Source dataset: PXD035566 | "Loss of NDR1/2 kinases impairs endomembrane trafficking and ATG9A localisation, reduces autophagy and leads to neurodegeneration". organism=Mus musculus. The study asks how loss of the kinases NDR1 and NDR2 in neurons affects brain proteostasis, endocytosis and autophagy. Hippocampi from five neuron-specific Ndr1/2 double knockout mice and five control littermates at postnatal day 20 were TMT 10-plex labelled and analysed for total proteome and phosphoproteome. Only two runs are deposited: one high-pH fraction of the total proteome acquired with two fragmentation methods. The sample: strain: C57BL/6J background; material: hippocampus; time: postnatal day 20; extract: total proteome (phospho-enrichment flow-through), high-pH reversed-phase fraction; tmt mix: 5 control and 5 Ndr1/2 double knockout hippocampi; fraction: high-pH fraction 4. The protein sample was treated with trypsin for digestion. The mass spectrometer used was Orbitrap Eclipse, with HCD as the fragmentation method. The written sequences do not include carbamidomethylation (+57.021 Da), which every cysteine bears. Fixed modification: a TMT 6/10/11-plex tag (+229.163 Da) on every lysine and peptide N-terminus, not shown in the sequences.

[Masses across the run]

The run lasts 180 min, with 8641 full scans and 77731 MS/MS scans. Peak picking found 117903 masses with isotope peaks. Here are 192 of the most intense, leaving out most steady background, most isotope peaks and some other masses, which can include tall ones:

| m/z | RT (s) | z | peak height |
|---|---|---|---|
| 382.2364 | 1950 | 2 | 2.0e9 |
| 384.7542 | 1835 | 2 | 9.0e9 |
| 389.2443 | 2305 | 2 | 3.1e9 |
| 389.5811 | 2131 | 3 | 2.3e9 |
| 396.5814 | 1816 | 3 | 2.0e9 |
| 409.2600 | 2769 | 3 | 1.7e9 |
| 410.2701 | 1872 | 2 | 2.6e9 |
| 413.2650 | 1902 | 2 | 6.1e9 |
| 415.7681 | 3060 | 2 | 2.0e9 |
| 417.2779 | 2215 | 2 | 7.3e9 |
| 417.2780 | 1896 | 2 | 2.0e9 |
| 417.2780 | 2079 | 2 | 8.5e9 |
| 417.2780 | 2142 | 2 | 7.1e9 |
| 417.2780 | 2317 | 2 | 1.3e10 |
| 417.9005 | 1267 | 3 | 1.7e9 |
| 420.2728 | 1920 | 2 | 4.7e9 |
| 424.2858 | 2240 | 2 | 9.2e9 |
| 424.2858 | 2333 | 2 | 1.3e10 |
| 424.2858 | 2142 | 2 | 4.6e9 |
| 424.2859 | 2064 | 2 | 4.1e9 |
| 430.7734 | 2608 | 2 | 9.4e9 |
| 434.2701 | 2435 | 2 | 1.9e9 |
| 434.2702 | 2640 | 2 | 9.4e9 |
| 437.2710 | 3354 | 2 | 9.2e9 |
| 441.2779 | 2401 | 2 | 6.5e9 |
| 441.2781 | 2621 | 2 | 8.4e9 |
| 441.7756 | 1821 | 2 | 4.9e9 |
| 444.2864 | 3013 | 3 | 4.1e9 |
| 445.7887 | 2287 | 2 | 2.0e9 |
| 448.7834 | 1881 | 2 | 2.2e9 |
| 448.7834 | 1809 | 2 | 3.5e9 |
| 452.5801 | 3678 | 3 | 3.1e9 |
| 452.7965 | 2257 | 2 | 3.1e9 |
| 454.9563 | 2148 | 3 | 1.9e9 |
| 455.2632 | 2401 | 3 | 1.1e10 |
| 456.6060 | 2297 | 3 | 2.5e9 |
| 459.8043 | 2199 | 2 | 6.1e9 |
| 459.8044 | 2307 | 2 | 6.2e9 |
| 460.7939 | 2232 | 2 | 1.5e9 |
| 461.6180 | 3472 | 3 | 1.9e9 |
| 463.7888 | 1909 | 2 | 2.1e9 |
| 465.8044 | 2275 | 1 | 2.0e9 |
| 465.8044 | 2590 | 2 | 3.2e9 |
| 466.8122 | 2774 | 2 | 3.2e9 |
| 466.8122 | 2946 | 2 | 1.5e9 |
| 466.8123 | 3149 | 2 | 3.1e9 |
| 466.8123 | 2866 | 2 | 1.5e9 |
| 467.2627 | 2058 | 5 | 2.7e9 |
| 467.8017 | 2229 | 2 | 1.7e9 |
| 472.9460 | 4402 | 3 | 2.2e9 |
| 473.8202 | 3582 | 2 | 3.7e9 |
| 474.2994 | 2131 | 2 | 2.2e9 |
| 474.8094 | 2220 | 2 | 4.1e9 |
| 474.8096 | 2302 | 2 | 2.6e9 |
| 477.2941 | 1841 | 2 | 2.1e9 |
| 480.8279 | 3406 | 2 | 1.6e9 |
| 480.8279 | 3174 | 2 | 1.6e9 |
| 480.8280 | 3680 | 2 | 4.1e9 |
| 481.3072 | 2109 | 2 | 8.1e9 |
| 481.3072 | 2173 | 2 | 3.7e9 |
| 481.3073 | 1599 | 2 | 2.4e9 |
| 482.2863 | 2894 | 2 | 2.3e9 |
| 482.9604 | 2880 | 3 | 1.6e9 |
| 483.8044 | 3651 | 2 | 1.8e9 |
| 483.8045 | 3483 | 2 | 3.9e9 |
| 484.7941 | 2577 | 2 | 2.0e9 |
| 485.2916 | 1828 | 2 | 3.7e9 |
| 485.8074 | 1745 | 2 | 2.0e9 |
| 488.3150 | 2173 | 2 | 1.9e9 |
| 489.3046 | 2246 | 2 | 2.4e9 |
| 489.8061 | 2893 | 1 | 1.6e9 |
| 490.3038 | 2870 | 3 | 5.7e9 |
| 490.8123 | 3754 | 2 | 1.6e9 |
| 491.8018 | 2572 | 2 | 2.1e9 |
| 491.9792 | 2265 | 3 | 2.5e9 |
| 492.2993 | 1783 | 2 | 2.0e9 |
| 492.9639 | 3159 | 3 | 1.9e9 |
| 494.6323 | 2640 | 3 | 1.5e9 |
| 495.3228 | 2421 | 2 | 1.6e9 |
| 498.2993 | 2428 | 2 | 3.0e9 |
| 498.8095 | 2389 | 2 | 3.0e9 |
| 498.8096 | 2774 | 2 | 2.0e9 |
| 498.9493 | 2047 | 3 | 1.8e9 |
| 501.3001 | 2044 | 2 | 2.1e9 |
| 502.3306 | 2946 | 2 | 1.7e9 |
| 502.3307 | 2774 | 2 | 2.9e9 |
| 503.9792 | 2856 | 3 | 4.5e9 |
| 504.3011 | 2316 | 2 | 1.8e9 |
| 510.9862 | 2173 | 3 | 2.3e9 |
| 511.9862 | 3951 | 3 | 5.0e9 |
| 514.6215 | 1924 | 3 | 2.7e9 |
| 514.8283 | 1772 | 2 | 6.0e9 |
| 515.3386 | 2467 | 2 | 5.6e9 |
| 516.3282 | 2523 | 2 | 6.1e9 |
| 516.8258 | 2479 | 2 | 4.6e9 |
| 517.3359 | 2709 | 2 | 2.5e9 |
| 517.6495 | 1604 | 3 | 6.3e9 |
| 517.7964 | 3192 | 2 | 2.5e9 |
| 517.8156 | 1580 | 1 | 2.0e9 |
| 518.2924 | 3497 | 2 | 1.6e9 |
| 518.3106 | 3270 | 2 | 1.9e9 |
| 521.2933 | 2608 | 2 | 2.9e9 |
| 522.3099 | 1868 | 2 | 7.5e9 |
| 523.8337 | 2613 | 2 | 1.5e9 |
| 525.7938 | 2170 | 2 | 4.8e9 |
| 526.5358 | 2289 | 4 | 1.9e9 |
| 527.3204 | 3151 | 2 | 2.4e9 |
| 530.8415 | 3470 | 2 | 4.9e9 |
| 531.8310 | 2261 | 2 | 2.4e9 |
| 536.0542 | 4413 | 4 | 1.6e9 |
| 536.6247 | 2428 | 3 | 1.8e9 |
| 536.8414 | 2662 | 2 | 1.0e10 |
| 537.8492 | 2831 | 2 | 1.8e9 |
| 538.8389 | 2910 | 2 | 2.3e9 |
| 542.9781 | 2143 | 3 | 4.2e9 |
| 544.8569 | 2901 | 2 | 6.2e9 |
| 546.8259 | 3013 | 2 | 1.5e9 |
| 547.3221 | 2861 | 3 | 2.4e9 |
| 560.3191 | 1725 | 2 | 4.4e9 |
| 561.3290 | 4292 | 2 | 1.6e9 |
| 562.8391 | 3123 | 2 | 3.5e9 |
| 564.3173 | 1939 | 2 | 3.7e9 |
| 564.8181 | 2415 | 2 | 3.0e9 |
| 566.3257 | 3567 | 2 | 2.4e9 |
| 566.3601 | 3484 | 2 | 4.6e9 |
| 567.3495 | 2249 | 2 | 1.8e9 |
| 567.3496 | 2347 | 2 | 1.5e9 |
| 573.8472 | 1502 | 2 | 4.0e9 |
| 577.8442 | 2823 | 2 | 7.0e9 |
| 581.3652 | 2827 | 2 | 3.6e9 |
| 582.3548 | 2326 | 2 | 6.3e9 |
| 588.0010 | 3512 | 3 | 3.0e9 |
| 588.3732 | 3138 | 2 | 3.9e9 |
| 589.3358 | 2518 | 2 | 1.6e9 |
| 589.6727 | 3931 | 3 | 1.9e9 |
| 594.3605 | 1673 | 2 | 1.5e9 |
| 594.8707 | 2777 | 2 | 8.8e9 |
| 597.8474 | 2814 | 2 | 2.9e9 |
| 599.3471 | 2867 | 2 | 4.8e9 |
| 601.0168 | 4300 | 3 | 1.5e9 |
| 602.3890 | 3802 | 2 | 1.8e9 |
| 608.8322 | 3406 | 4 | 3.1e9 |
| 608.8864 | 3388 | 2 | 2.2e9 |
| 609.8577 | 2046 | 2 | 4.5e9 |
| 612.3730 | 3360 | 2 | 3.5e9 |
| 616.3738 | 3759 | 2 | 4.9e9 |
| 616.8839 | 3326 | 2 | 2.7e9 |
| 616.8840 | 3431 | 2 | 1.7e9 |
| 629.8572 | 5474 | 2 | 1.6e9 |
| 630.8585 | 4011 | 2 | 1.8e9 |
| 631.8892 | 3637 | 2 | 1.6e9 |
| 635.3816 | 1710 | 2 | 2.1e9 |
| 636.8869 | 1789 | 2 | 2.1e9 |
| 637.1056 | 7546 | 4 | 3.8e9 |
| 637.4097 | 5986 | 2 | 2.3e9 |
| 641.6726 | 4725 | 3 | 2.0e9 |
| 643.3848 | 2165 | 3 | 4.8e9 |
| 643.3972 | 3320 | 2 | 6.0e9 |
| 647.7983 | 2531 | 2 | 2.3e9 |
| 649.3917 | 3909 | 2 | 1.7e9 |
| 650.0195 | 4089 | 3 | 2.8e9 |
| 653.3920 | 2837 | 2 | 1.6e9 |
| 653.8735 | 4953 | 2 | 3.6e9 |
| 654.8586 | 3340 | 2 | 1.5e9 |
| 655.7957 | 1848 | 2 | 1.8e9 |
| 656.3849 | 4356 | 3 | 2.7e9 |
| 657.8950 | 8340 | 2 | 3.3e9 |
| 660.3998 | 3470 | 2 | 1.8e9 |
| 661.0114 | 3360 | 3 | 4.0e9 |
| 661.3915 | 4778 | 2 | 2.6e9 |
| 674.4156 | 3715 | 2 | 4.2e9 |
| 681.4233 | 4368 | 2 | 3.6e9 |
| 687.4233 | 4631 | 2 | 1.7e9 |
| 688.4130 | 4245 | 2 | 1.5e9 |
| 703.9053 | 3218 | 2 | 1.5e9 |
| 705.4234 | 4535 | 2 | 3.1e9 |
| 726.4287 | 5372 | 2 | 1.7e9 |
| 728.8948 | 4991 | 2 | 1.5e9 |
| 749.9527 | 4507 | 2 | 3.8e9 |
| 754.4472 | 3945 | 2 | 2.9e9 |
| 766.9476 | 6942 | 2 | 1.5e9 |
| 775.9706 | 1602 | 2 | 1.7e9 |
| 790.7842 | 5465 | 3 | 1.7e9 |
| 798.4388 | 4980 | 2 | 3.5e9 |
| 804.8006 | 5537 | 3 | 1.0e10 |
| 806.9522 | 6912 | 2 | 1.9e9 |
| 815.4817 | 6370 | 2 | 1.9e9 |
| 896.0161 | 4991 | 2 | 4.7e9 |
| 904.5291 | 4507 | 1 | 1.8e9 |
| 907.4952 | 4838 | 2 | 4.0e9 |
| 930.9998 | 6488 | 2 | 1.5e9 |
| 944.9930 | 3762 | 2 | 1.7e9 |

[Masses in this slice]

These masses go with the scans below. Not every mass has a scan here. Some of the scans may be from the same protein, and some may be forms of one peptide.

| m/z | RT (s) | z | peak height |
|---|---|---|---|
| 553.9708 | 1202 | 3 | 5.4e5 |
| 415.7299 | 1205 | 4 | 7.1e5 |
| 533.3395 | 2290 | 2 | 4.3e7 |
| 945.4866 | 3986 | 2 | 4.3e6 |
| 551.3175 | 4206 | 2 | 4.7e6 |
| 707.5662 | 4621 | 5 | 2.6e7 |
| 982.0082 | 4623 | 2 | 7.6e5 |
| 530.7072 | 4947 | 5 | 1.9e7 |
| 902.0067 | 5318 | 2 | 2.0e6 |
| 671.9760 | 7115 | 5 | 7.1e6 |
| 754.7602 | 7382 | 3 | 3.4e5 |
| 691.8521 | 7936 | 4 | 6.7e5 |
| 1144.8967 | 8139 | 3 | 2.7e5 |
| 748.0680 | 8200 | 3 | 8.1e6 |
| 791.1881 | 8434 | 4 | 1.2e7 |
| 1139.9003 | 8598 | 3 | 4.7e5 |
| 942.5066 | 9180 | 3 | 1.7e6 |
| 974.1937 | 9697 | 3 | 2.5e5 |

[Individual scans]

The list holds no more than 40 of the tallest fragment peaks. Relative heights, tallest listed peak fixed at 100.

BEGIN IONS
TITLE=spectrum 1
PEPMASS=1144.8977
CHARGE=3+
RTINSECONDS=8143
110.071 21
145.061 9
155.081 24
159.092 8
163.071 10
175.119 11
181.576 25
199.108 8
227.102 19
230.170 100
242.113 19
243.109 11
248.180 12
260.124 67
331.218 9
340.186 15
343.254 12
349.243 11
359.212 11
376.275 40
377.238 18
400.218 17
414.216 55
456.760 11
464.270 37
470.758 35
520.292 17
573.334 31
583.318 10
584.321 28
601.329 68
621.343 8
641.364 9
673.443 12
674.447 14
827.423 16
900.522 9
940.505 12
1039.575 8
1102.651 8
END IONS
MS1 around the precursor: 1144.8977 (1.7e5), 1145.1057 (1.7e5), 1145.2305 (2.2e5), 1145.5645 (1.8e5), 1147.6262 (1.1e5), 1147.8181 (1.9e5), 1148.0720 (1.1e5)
Peptide: FSHPEIVQLVSELETERNASM[+15.9949]ATASAEPGS, 90%
Protein: 5'-deoxynucleotidase HDDC2 (Hddc2, Q3SXD3)
What each peak is:
Imm-H	110.071
y2-H2O	145.061
int(PG)	155.081
y2	163.071
int(PE-CO)	199.108
int(PE)	227.102
cleaved tag	230.170
y3-H2O	242.113
y3	260.124
int(PEI)	340.186
a1	349.243
b1	377.238
b5++	414.216
b2	464.270
b6++	470.758
b7++	520.292
a3	573.334
b3-H2O	583.318
b8++	584.321
b3	601.329
b5	827.423
b6	940.505
b7	1039.575

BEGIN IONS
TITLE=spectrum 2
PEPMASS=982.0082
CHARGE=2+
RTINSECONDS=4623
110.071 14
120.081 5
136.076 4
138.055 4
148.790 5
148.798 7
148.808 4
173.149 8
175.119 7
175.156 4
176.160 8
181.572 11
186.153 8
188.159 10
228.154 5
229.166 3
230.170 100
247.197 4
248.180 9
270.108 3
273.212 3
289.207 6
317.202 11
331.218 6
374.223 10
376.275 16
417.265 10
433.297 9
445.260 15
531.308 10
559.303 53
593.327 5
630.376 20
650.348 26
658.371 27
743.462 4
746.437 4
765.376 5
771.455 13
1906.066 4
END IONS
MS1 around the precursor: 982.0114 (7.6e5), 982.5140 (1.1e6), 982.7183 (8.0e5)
Peptide: SGANVLICGPN[+0.9840]GCGK, 99%
Protein: ATP-binding cassette sub-family D member 3 (Abcd3, P55096)
What each peak is:
cleaved tag	230.170
int(GPN[+0.9840])	270.108
a1	289.207
b1	317.202
b2	374.223
y1	376.275
a3	417.265
y2	433.297
b3	445.260
a4	531.308
b4	559.303
y3	593.327
a5	630.376
y4	650.348
b5	658.371
a6	743.462
y5	765.376
b6	771.455

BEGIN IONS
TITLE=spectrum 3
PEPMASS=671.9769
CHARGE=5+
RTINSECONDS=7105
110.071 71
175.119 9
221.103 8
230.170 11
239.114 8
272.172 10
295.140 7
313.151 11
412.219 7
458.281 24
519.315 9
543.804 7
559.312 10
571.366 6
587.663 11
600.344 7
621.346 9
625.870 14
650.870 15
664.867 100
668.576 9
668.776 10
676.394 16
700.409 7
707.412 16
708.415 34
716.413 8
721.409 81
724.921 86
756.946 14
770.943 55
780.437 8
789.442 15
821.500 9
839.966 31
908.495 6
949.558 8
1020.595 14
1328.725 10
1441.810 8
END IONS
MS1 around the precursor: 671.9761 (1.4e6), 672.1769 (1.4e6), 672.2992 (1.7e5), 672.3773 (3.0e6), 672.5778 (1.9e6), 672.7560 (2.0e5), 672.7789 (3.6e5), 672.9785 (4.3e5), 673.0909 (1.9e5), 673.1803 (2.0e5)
Peptide: LDLERETIELVHTEPTNVAQLPSRIPR, 99%
Protein: Twinfilin-2 (Twf2, Q9Z0P5)
What each peak is:
Imm-H	110.071
y1	175.119
int(HT-H2O)	221.103
cleaved tag	230.170
int(HT)	239.114
y2	272.172
int(PTN-H2O)	295.140
int(PTN)	313.151
int(PTNV)	412.219
b2	458.281
y9++	519.315
b7++	543.804
b3	571.366
b8++	600.344
y11++	625.870
b9++	664.867
parent-NH3^5	668.576
parent-NH3^5 13C	668.776
y12++	676.394
b4	700.409
y6-NH3	708.415
y13-NH3++	716.413
b10++	721.409
y13++	724.921
b11++	770.943
y14-H2O++	780.437
y14++	789.442
y7-NH3	821.500
y15++	839.966
y16++	908.495
y8-NH3	949.558
y9-NH3	1020.595
b9	1328.725
b10	1441.810

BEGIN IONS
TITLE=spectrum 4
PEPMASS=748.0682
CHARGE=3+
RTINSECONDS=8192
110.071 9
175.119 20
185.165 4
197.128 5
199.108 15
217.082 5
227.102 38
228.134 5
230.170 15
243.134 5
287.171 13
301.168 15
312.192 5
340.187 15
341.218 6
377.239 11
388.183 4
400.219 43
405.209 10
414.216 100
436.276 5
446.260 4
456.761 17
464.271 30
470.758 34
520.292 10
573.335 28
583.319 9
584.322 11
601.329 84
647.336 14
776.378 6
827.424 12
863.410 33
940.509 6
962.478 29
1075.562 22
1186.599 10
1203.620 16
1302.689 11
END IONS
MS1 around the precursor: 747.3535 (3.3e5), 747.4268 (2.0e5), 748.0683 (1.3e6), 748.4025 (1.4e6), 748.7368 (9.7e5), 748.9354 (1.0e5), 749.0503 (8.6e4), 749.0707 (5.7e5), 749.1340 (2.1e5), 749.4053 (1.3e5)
Relative to scan 1, this peptide measures about 1190.49 Da lighter. The peaks in common include scan 1's b2, b3, b5, b5++, b6, b6++, b7++ and b8++.
Peptide: FSHPEIVQLVSELETER, 99%
Protein: 5'-deoxynucleotidase HDDC2 (Hddc2, Q3SXD3)
What each peak is:
Imm-H	110.071
y1	175.119
int(PE-CO)	199.108
int(SE)	217.082
int(PE)	227.102
int(VQ)	228.134
cleaved tag	230.170
int(EI)	243.134
b3++	301.168
int(PEI)	340.187
int(IVQ)	341.218
b1	377.239
y3-NH3	388.183
y3	405.209
b5++	414.216
a2	436.276
b2-H2O	446.260
b2	464.271
b6++	470.758
b7++	520.292
a3	573.335
b3-H2O	583.319
b8++	584.322
b3	601.329
y5	647.336
y6	776.378
b5	827.424
y7	863.410
b6	940.509
y8	962.478
y9	1075.562
y10-NH3	1186.599
y10	1203.620
y11	1302.689

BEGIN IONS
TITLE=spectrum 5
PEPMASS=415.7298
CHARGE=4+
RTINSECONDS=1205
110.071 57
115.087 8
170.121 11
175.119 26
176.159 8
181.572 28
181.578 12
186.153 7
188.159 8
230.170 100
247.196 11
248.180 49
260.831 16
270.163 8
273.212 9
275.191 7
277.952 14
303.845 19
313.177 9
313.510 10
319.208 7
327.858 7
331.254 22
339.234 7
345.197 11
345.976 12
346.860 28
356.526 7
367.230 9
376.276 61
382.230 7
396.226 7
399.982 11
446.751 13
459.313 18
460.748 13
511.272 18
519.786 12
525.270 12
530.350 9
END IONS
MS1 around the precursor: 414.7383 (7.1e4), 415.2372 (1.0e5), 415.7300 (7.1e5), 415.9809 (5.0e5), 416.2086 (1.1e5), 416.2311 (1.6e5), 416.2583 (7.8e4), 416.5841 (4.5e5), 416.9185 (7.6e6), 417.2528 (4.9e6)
Peptide: HRREEEAM[+15.9949]K, 95%
Protein: 5'-deoxynucleotidase HDDC2 (Hddc2, Q3SXD3)
What each peak is:
Imm-H	110.071
cleaved tag	230.170
b4+++	270.163
b5+++	313.177
b5+++ 13C	313.510
a1	339.234
b1	367.230
y1	376.276
b4-NH3++	396.226
y2-CH4SO	459.313
b5-NH3++	460.748
b6-NH3++	525.270
y3-CH4SO	530.350

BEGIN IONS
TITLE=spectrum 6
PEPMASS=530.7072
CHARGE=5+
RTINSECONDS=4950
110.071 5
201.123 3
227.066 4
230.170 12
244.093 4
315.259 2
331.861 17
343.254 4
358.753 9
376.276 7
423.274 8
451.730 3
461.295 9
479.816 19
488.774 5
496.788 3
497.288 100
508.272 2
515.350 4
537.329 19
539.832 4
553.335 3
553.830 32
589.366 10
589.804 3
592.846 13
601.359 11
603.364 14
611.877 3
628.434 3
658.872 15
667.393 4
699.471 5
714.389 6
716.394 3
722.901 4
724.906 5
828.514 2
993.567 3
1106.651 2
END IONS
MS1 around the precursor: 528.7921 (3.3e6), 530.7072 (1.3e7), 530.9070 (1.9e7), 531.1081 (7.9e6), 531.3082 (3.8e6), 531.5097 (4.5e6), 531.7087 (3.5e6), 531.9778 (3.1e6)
Peptide: IHLREDLVQDQDLEAIRK, 99%
Protein: Protein zer-1 homolog (Zer1, Q80ZJ6)
What each peak is:
Imm-H	110.071
cleaved tag	230.170
int(QD)	244.093
a1	315.259
b6+++	331.861
b1	343.254
y4++	358.753
y1	376.276
y5++	423.274
y6++	479.816
b6-NH3++	488.774
b6++	497.288
y2-NH3	515.350
y7++	537.329
b7++	553.830
y8-NH3++	592.846
y8++	601.359
b8++	603.364
y3-NH3	628.434
y9++	658.872
b9++	667.393
y4-NH3	699.471
y10-NH3++	714.389
b10-NH3++	716.394
y10++	722.901
b10++	724.906
y5-NH3	828.514
b6	993.567
b7	1106.651

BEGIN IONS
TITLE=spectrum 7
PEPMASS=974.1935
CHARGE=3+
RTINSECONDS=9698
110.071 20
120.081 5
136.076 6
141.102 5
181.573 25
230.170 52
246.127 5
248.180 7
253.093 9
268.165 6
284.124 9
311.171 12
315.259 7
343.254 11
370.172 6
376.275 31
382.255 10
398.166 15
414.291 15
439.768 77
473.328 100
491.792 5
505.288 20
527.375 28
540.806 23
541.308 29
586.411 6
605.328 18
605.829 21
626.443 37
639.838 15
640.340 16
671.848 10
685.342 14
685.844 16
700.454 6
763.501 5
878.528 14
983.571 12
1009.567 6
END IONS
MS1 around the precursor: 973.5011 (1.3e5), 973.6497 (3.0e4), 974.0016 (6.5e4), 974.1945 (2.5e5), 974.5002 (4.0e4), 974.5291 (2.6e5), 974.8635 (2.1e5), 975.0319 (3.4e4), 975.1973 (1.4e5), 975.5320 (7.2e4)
Peptide: LALVHDMAECIVGDIAPADNIPK, 99%
Protein: 5'-deoxynucleotidase HDDC2 (Hddc2, Q3SXD3)
What each peak is:
Imm-H	110.071
cleaved tag	230.170
int(HD)	253.093
int(PAD)	284.124
a1	315.259
b1	343.254
y1	376.275
b5++	382.255
int(PADN)	398.166
b2	414.291
b6++	439.768
y2	473.328
b7++	505.288
b3	527.375
b8++	540.806
b8++ 13C	541.308
y3	586.411
b9++	605.328
b9++ 13C	605.829
b4	626.443
b10++	685.342
b10++ 13C	685.844
y4	700.454
b5	763.501
b6	878.528
y7	983.571
b7	1009.567

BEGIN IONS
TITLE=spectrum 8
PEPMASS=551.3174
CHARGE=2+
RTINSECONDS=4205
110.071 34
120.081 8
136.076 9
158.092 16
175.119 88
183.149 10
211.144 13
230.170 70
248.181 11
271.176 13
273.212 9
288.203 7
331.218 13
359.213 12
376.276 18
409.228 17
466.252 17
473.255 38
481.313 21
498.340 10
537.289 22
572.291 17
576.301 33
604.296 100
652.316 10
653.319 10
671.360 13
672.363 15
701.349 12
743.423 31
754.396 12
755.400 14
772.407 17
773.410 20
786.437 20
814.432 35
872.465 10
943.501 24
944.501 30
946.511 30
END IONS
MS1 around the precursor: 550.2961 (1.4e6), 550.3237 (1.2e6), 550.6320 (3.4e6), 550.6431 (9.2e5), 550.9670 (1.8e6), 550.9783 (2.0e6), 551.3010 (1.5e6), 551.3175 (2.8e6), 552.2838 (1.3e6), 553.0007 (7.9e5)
Peptide: EGGMPLLR, 99%
Protein: Protein zer-1 homolog (Zer1, Q80ZJ6)
What each peak is:
y1-NH3	158.092
y1	175.119
int(PL-CO)	183.149
int(PL)	211.144
cleaved tag	230.170
y2-NH3	271.176
y2	288.203
a1	331.218
b1	359.213
b3	473.255
y4-NH3	481.313
y4	498.340
a4	576.301
b4	604.296
b5	701.349
y7	743.423
a6	786.437
b6	814.432

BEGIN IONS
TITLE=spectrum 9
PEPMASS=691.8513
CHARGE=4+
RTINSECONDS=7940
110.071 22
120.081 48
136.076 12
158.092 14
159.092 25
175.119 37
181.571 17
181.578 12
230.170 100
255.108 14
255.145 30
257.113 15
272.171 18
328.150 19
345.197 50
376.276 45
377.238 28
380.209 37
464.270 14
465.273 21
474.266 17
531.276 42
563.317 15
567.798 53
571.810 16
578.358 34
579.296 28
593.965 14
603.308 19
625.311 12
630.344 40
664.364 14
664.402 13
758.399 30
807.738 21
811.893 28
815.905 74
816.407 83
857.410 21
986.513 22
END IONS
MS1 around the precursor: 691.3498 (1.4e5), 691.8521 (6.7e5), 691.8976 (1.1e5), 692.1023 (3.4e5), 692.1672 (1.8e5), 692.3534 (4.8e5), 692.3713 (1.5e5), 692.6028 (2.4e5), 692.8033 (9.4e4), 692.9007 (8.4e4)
Peptide: DWVQLDRPFEDFIDRETTPR, 99%
Protein: Phospholipase D2 (Pld2, P97813)
What each peak is:
Imm-F	120.081
y1-NH3	158.092
Imm-W	159.092
y1	175.119
cleaved tag	230.170
y2-NH3	255.145
y2	272.171
b1	345.197
y6++	380.209
y4	474.266
b2	531.276
y9++	567.798
b7++	571.810
y5	603.308
y10++	625.311
b3	630.344
b4	758.399
y13++	811.893
b11++	815.905
b11++ 13C	816.407
y7-NH3	857.410
b6	986.513

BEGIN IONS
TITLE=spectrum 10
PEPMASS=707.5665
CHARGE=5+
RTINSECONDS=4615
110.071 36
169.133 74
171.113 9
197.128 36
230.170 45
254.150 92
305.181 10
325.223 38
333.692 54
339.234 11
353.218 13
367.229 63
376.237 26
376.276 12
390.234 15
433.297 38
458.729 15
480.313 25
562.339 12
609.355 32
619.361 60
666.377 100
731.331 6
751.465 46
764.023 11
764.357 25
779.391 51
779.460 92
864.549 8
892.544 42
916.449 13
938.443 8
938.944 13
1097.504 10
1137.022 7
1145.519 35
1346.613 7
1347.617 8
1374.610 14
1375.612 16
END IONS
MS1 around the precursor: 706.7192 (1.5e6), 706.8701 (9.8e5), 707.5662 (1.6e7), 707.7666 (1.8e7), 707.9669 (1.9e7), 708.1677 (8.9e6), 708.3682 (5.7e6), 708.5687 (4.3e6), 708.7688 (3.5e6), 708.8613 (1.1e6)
Peptide: HLEGLLPVGVPTTDTQRTEDTQHCGEGK, 99%
Protein: Sodium-coupled neutral amino acid transporter 3 (Slc38a3, Q9DCP2)
What each peak is:
Imm-H	110.071
int(PV-CO)	169.133
int(GL)	171.113
int(PV)	197.128
cleaved tag	230.170
int(PVG)	254.150
b3++	305.181
b4++	333.692
a1	339.234
int(PVGV)	353.218
b1	367.229
y1	376.276
b5++	390.234
y2	433.297
y6++	458.729
b2	480.313
y3	562.339
b3	609.355
y4	619.361
b4	666.377
a5	751.465
y18+++	764.023
y18+++ 13C	764.357
y5	779.391
b5	779.460
a6	864.549
b6	892.544
y6	916.449
y14++	938.443
y14++ 13C	938.944
y18-NH3++	1137.022

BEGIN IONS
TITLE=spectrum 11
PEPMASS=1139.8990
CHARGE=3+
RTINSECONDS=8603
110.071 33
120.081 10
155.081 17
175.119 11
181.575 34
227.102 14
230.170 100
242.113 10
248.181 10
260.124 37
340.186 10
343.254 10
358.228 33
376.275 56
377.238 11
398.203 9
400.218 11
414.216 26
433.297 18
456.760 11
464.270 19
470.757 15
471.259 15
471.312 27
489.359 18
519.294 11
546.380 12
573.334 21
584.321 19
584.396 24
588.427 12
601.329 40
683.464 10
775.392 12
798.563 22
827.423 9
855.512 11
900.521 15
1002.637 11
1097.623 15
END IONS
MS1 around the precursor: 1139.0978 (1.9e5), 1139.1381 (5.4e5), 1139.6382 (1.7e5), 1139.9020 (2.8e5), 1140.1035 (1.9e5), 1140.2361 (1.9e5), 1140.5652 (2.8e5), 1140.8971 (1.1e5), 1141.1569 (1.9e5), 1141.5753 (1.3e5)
Peptide: FSHPEIVQLVSELETERNASMATASAEPGS isolated at M+1, 60%
Protein: 5'-deoxynucleotidase HDDC2 (Hddc2, Q3SXD3), if the peptide is right
What each peak is:
Imm-H	110.071
Imm-F	120.081
cleaved tag	230.170
y3-H2O	242.113
y3	260.124
int(PEI)	340.186
b1	377.238
b5++	414.216
b2	464.270
b6++	470.757
b6++ 13C	471.259
a3	573.334
b8++	584.321
b3	601.329
b5	827.423

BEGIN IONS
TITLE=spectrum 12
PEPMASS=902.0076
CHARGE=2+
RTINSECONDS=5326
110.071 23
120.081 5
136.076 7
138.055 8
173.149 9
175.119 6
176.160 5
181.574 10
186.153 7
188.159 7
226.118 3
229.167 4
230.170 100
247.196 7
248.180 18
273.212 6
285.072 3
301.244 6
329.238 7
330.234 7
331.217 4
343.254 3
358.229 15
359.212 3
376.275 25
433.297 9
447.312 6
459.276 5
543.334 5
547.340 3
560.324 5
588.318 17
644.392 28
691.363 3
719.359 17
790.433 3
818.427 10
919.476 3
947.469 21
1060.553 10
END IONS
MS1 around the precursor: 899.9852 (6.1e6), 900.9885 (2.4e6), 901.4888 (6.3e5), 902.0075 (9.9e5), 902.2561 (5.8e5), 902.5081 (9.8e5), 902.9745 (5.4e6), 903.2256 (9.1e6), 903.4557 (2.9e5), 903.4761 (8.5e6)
Peptide: QTEMVELVPNGK, 99%
Protein: Sodium-coupled neutral amino acid transporter 3 (Slc38a3, Q9DCP2)
What each peak is:
cleaved tag	230.170
a1	330.234
b1	358.229
y1	376.275
y2	433.297
b2	459.276
y3	547.340
a3	560.324
b3	588.318
y4	644.392
a4	691.363
b4	719.359
a5	790.433
b5	818.427
a6	919.476
b6	947.469
b7	1060.553

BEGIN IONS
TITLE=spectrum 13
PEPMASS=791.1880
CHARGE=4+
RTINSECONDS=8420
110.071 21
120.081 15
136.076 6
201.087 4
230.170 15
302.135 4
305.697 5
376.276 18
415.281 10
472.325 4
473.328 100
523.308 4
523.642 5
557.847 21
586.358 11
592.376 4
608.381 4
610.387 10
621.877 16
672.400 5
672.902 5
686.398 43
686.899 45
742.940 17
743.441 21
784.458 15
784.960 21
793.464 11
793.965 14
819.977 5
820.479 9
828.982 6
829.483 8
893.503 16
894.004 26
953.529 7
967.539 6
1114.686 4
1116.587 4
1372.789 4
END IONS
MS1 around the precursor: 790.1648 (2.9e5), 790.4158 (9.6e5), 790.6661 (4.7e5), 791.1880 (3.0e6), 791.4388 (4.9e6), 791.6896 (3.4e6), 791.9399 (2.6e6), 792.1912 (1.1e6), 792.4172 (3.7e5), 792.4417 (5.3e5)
Peptide: KIEIGDGAELTAEFLYDEVHPK, 99%
Protein: Twinfilin-2 (Twf2, Q9Z0P5)
What each peak is:
Imm-H	110.071
Imm-F	120.081
Imm-Y	136.076
int(AE)	201.087
cleaved tag	230.170
int(TAE)	302.135
y3++	305.697
y1	376.276
b3++	415.281
y2	473.328
b6++	557.847
b7++	586.358
y3-H2O	592.376
y3	610.387
b8++	621.877
b9++	686.398
b9++ 13C	686.899
b10++	742.940
b10++ 13C	743.441
b11-H2O++	784.458
b11-H2O++ 13C	784.960
b11++	793.464
b11++ 13C	793.965
b12-H2O++	819.977
b12-H2O++ 13C	820.479
b12++	828.982
b12++ 13C	829.483
b13++	893.503
b13++ 13C	894.004
y6	953.529
b6	1114.686
y7	1116.587

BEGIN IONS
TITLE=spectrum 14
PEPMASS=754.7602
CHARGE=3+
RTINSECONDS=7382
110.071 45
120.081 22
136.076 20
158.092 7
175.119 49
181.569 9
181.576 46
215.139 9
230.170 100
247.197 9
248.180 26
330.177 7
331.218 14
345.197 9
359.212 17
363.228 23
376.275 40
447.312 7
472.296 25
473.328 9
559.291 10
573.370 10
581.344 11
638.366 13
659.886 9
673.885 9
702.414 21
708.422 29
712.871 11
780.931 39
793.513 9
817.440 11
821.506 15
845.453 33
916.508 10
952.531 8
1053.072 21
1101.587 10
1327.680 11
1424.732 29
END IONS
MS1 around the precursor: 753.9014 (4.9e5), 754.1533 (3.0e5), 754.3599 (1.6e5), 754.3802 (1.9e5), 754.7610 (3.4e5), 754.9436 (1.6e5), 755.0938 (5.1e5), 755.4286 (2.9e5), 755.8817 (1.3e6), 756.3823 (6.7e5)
Peptide: ELPRIPPENAVDEILTAR, 99%
Protein: Phosphoprotein associated with glycosphingolipid-enriched microdomains 1 (Pag1, Q3U1F9)
What each peak is:
y1-NH3	158.092
y1	175.119
int(LT)	215.139
cleaved tag	230.170
y3-NH3	330.177
a1	331.218
b1	359.212
b4++	363.228
b2	472.296
y5	573.370
b8++	581.344
b9++	638.366
b10++	673.885
y6	702.414
b4-NH3	708.422
y13++	712.871
b12++	780.931
y7	817.440
b5-NH3	821.506
b13++	845.453
y8	916.508
y17++	952.531
y10	1101.587
y12	1327.680
y13	1424.732

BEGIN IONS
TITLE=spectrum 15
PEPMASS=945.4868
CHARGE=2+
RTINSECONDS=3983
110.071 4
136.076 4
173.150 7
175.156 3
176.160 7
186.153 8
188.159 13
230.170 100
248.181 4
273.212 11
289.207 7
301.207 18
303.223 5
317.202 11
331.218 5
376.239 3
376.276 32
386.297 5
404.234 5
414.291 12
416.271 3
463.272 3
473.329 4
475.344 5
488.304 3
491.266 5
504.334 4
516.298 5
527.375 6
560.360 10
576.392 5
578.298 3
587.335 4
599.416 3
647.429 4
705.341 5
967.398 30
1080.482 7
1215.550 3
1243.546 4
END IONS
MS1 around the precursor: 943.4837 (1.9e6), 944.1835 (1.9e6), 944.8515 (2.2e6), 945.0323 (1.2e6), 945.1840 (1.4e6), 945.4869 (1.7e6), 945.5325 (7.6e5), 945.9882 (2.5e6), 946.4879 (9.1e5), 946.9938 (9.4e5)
Peptide: SSSSCNDLYATVK, 99%
Protein: Phosphoprotein associated with glycosphingolipid-enriched microdomains 1 (Pag1, Q3U1F9)
What each peak is:
Imm-Y	136.076
cleaved tag	230.170
a1	289.207
b1	317.202
a2	376.239
y1	376.276
b2	404.234
a3	463.272
y2	475.344
b3	491.266
y3	576.392
b4	578.298
y4	647.429
b7	967.398
b8	1080.482
a9	1215.550
b9	1243.546

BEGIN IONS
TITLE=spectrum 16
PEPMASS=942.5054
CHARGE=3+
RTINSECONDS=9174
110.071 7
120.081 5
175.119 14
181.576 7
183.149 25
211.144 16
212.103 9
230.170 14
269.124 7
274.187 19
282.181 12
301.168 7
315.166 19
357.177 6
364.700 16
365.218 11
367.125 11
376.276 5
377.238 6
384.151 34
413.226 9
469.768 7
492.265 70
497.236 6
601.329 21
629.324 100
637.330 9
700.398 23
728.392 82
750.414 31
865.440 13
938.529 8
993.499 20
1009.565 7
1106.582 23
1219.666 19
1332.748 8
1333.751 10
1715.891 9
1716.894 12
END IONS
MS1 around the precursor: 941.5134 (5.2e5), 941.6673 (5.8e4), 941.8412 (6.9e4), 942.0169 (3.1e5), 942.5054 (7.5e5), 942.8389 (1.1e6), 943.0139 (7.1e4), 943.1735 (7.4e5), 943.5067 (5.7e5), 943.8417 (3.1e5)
Peptide: FDHVPLATPNGDILIQDLSFEVR, 99%
Protein: ATP-binding cassette sub-family D member 3 (Abcd3, P55096)
What each peak is:
Imm-H	110.071
Imm-F	120.081
y1	175.119
int(PL-CO)	183.149
int(PL)	211.144
int(PN)	212.103
cleaved tag	230.170
int(PNG)	269.124
y2	274.187
int(PLA)	282.181
b3++	315.166
int(IQD)	357.177
b4++	364.700
b1	377.238
int(PNGD)	384.151
b5++	413.226
b6++	469.768
b2	492.265
int(PNGDI)	497.236
a3	601.329
b3	629.324
y5	637.330
a4	700.398
b4	728.392
y6	750.414
y7	865.440
b6	938.529
y8	993.499
b7	1009.565
y9	1106.582
y10	1219.666
y11	1332.748
y11 13C	1333.751
y15	1715.891
y15 13C	1716.894

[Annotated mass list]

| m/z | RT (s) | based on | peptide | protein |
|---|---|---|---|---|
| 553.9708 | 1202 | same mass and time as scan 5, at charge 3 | HRREEEAM[+15.9949]K | Hddc2 |
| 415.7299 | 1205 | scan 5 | HRREEEAM[+15.9949]K | Hddc2 |
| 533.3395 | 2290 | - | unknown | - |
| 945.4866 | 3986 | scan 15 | SSSSCNDLYATVK | Pag1 |
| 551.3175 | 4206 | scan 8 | EGGMPLLR | Zer1 |
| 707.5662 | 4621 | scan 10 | HLEGLLPVGVPTTDTQRTEDTQHCGEGK | Slc38a3 |
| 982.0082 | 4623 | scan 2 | SGANVLICGPN[+0.9840]GCGK | Abcd3 |
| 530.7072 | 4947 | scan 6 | IHLREDLVQDQDLEAIRK | Zer1 |
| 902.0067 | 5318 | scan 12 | QTEMVELVPNGK | Slc38a3 |
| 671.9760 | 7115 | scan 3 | LDLERETIELVHTEPTNVAQLPSRIPR | Twf2 |
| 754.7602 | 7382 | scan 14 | ELPRIPPENAVDEILTAR | Pag1 |
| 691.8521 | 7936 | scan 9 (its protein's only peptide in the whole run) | DWVQLDRPFEDFIDRETTPR | Pld2 (rests on one peptide) |
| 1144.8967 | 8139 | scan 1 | FSHPEIVQLVSELETERNASM[+15.9949]ATASAEPGS | Hddc2 |
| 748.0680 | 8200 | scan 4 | FSHPEIVQLVSELETER | Hddc2 |
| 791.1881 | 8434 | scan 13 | KIEIGDGAELTAEFLYDEVHPK | Twf2 |
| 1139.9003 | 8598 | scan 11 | FSHPEIVQLVSELETERNASMATASAEPGS isolated at M+1 (uncertain) | Hddc2, if the peptide is right |
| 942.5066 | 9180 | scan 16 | FDHVPLATPNGDILIQDLSFEVR | Abcd3 |
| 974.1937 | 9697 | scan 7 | LALVHDMAECIVGDIAPADNIPK | Hddc2 |

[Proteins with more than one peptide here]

- Scans 1, 4, 5 and 7: 4 peptides of 5'-deoxynucleotidase HDDC2 (Hddc2, Q3SXD3). These scans cover residues 68-90, 94-102 and 170-199 of its 199 residues. Scan 11 may belong here too.
- Scans 2 and 16: 2 peptides of ATP-binding cassette sub-family D member 3 (Abcd3, P55096). These scans cover residues 442-479 of its 659 residues.
- Scans 3 and 13: 2 peptides of Twinfilin-2 (Twf2, Q9Z0P5). These scans cover residues 205-231 and 294-315 of its 349 residues.
- Scans 6 and 8: 2 peptides of Protein zer-1 homolog (Zer1, Q80ZJ6). These scans cover residues 85-102 and 737-744 of its 779 residues.
- Scans 10 and 12: 2 peptides of Sodium-coupled neutral amino acid transporter 3 (Slc38a3, Q9DCP2). These scans cover residues 6-45 of its 505 residues.
- Scans 14 and 15: 2 peptides of Phosphoprotein associated with glycosphingolipid-enriched microdomains 1 (Pag1, Q3U1F9). These scans cover residues 134-151 and 348-360 of its 429 residues.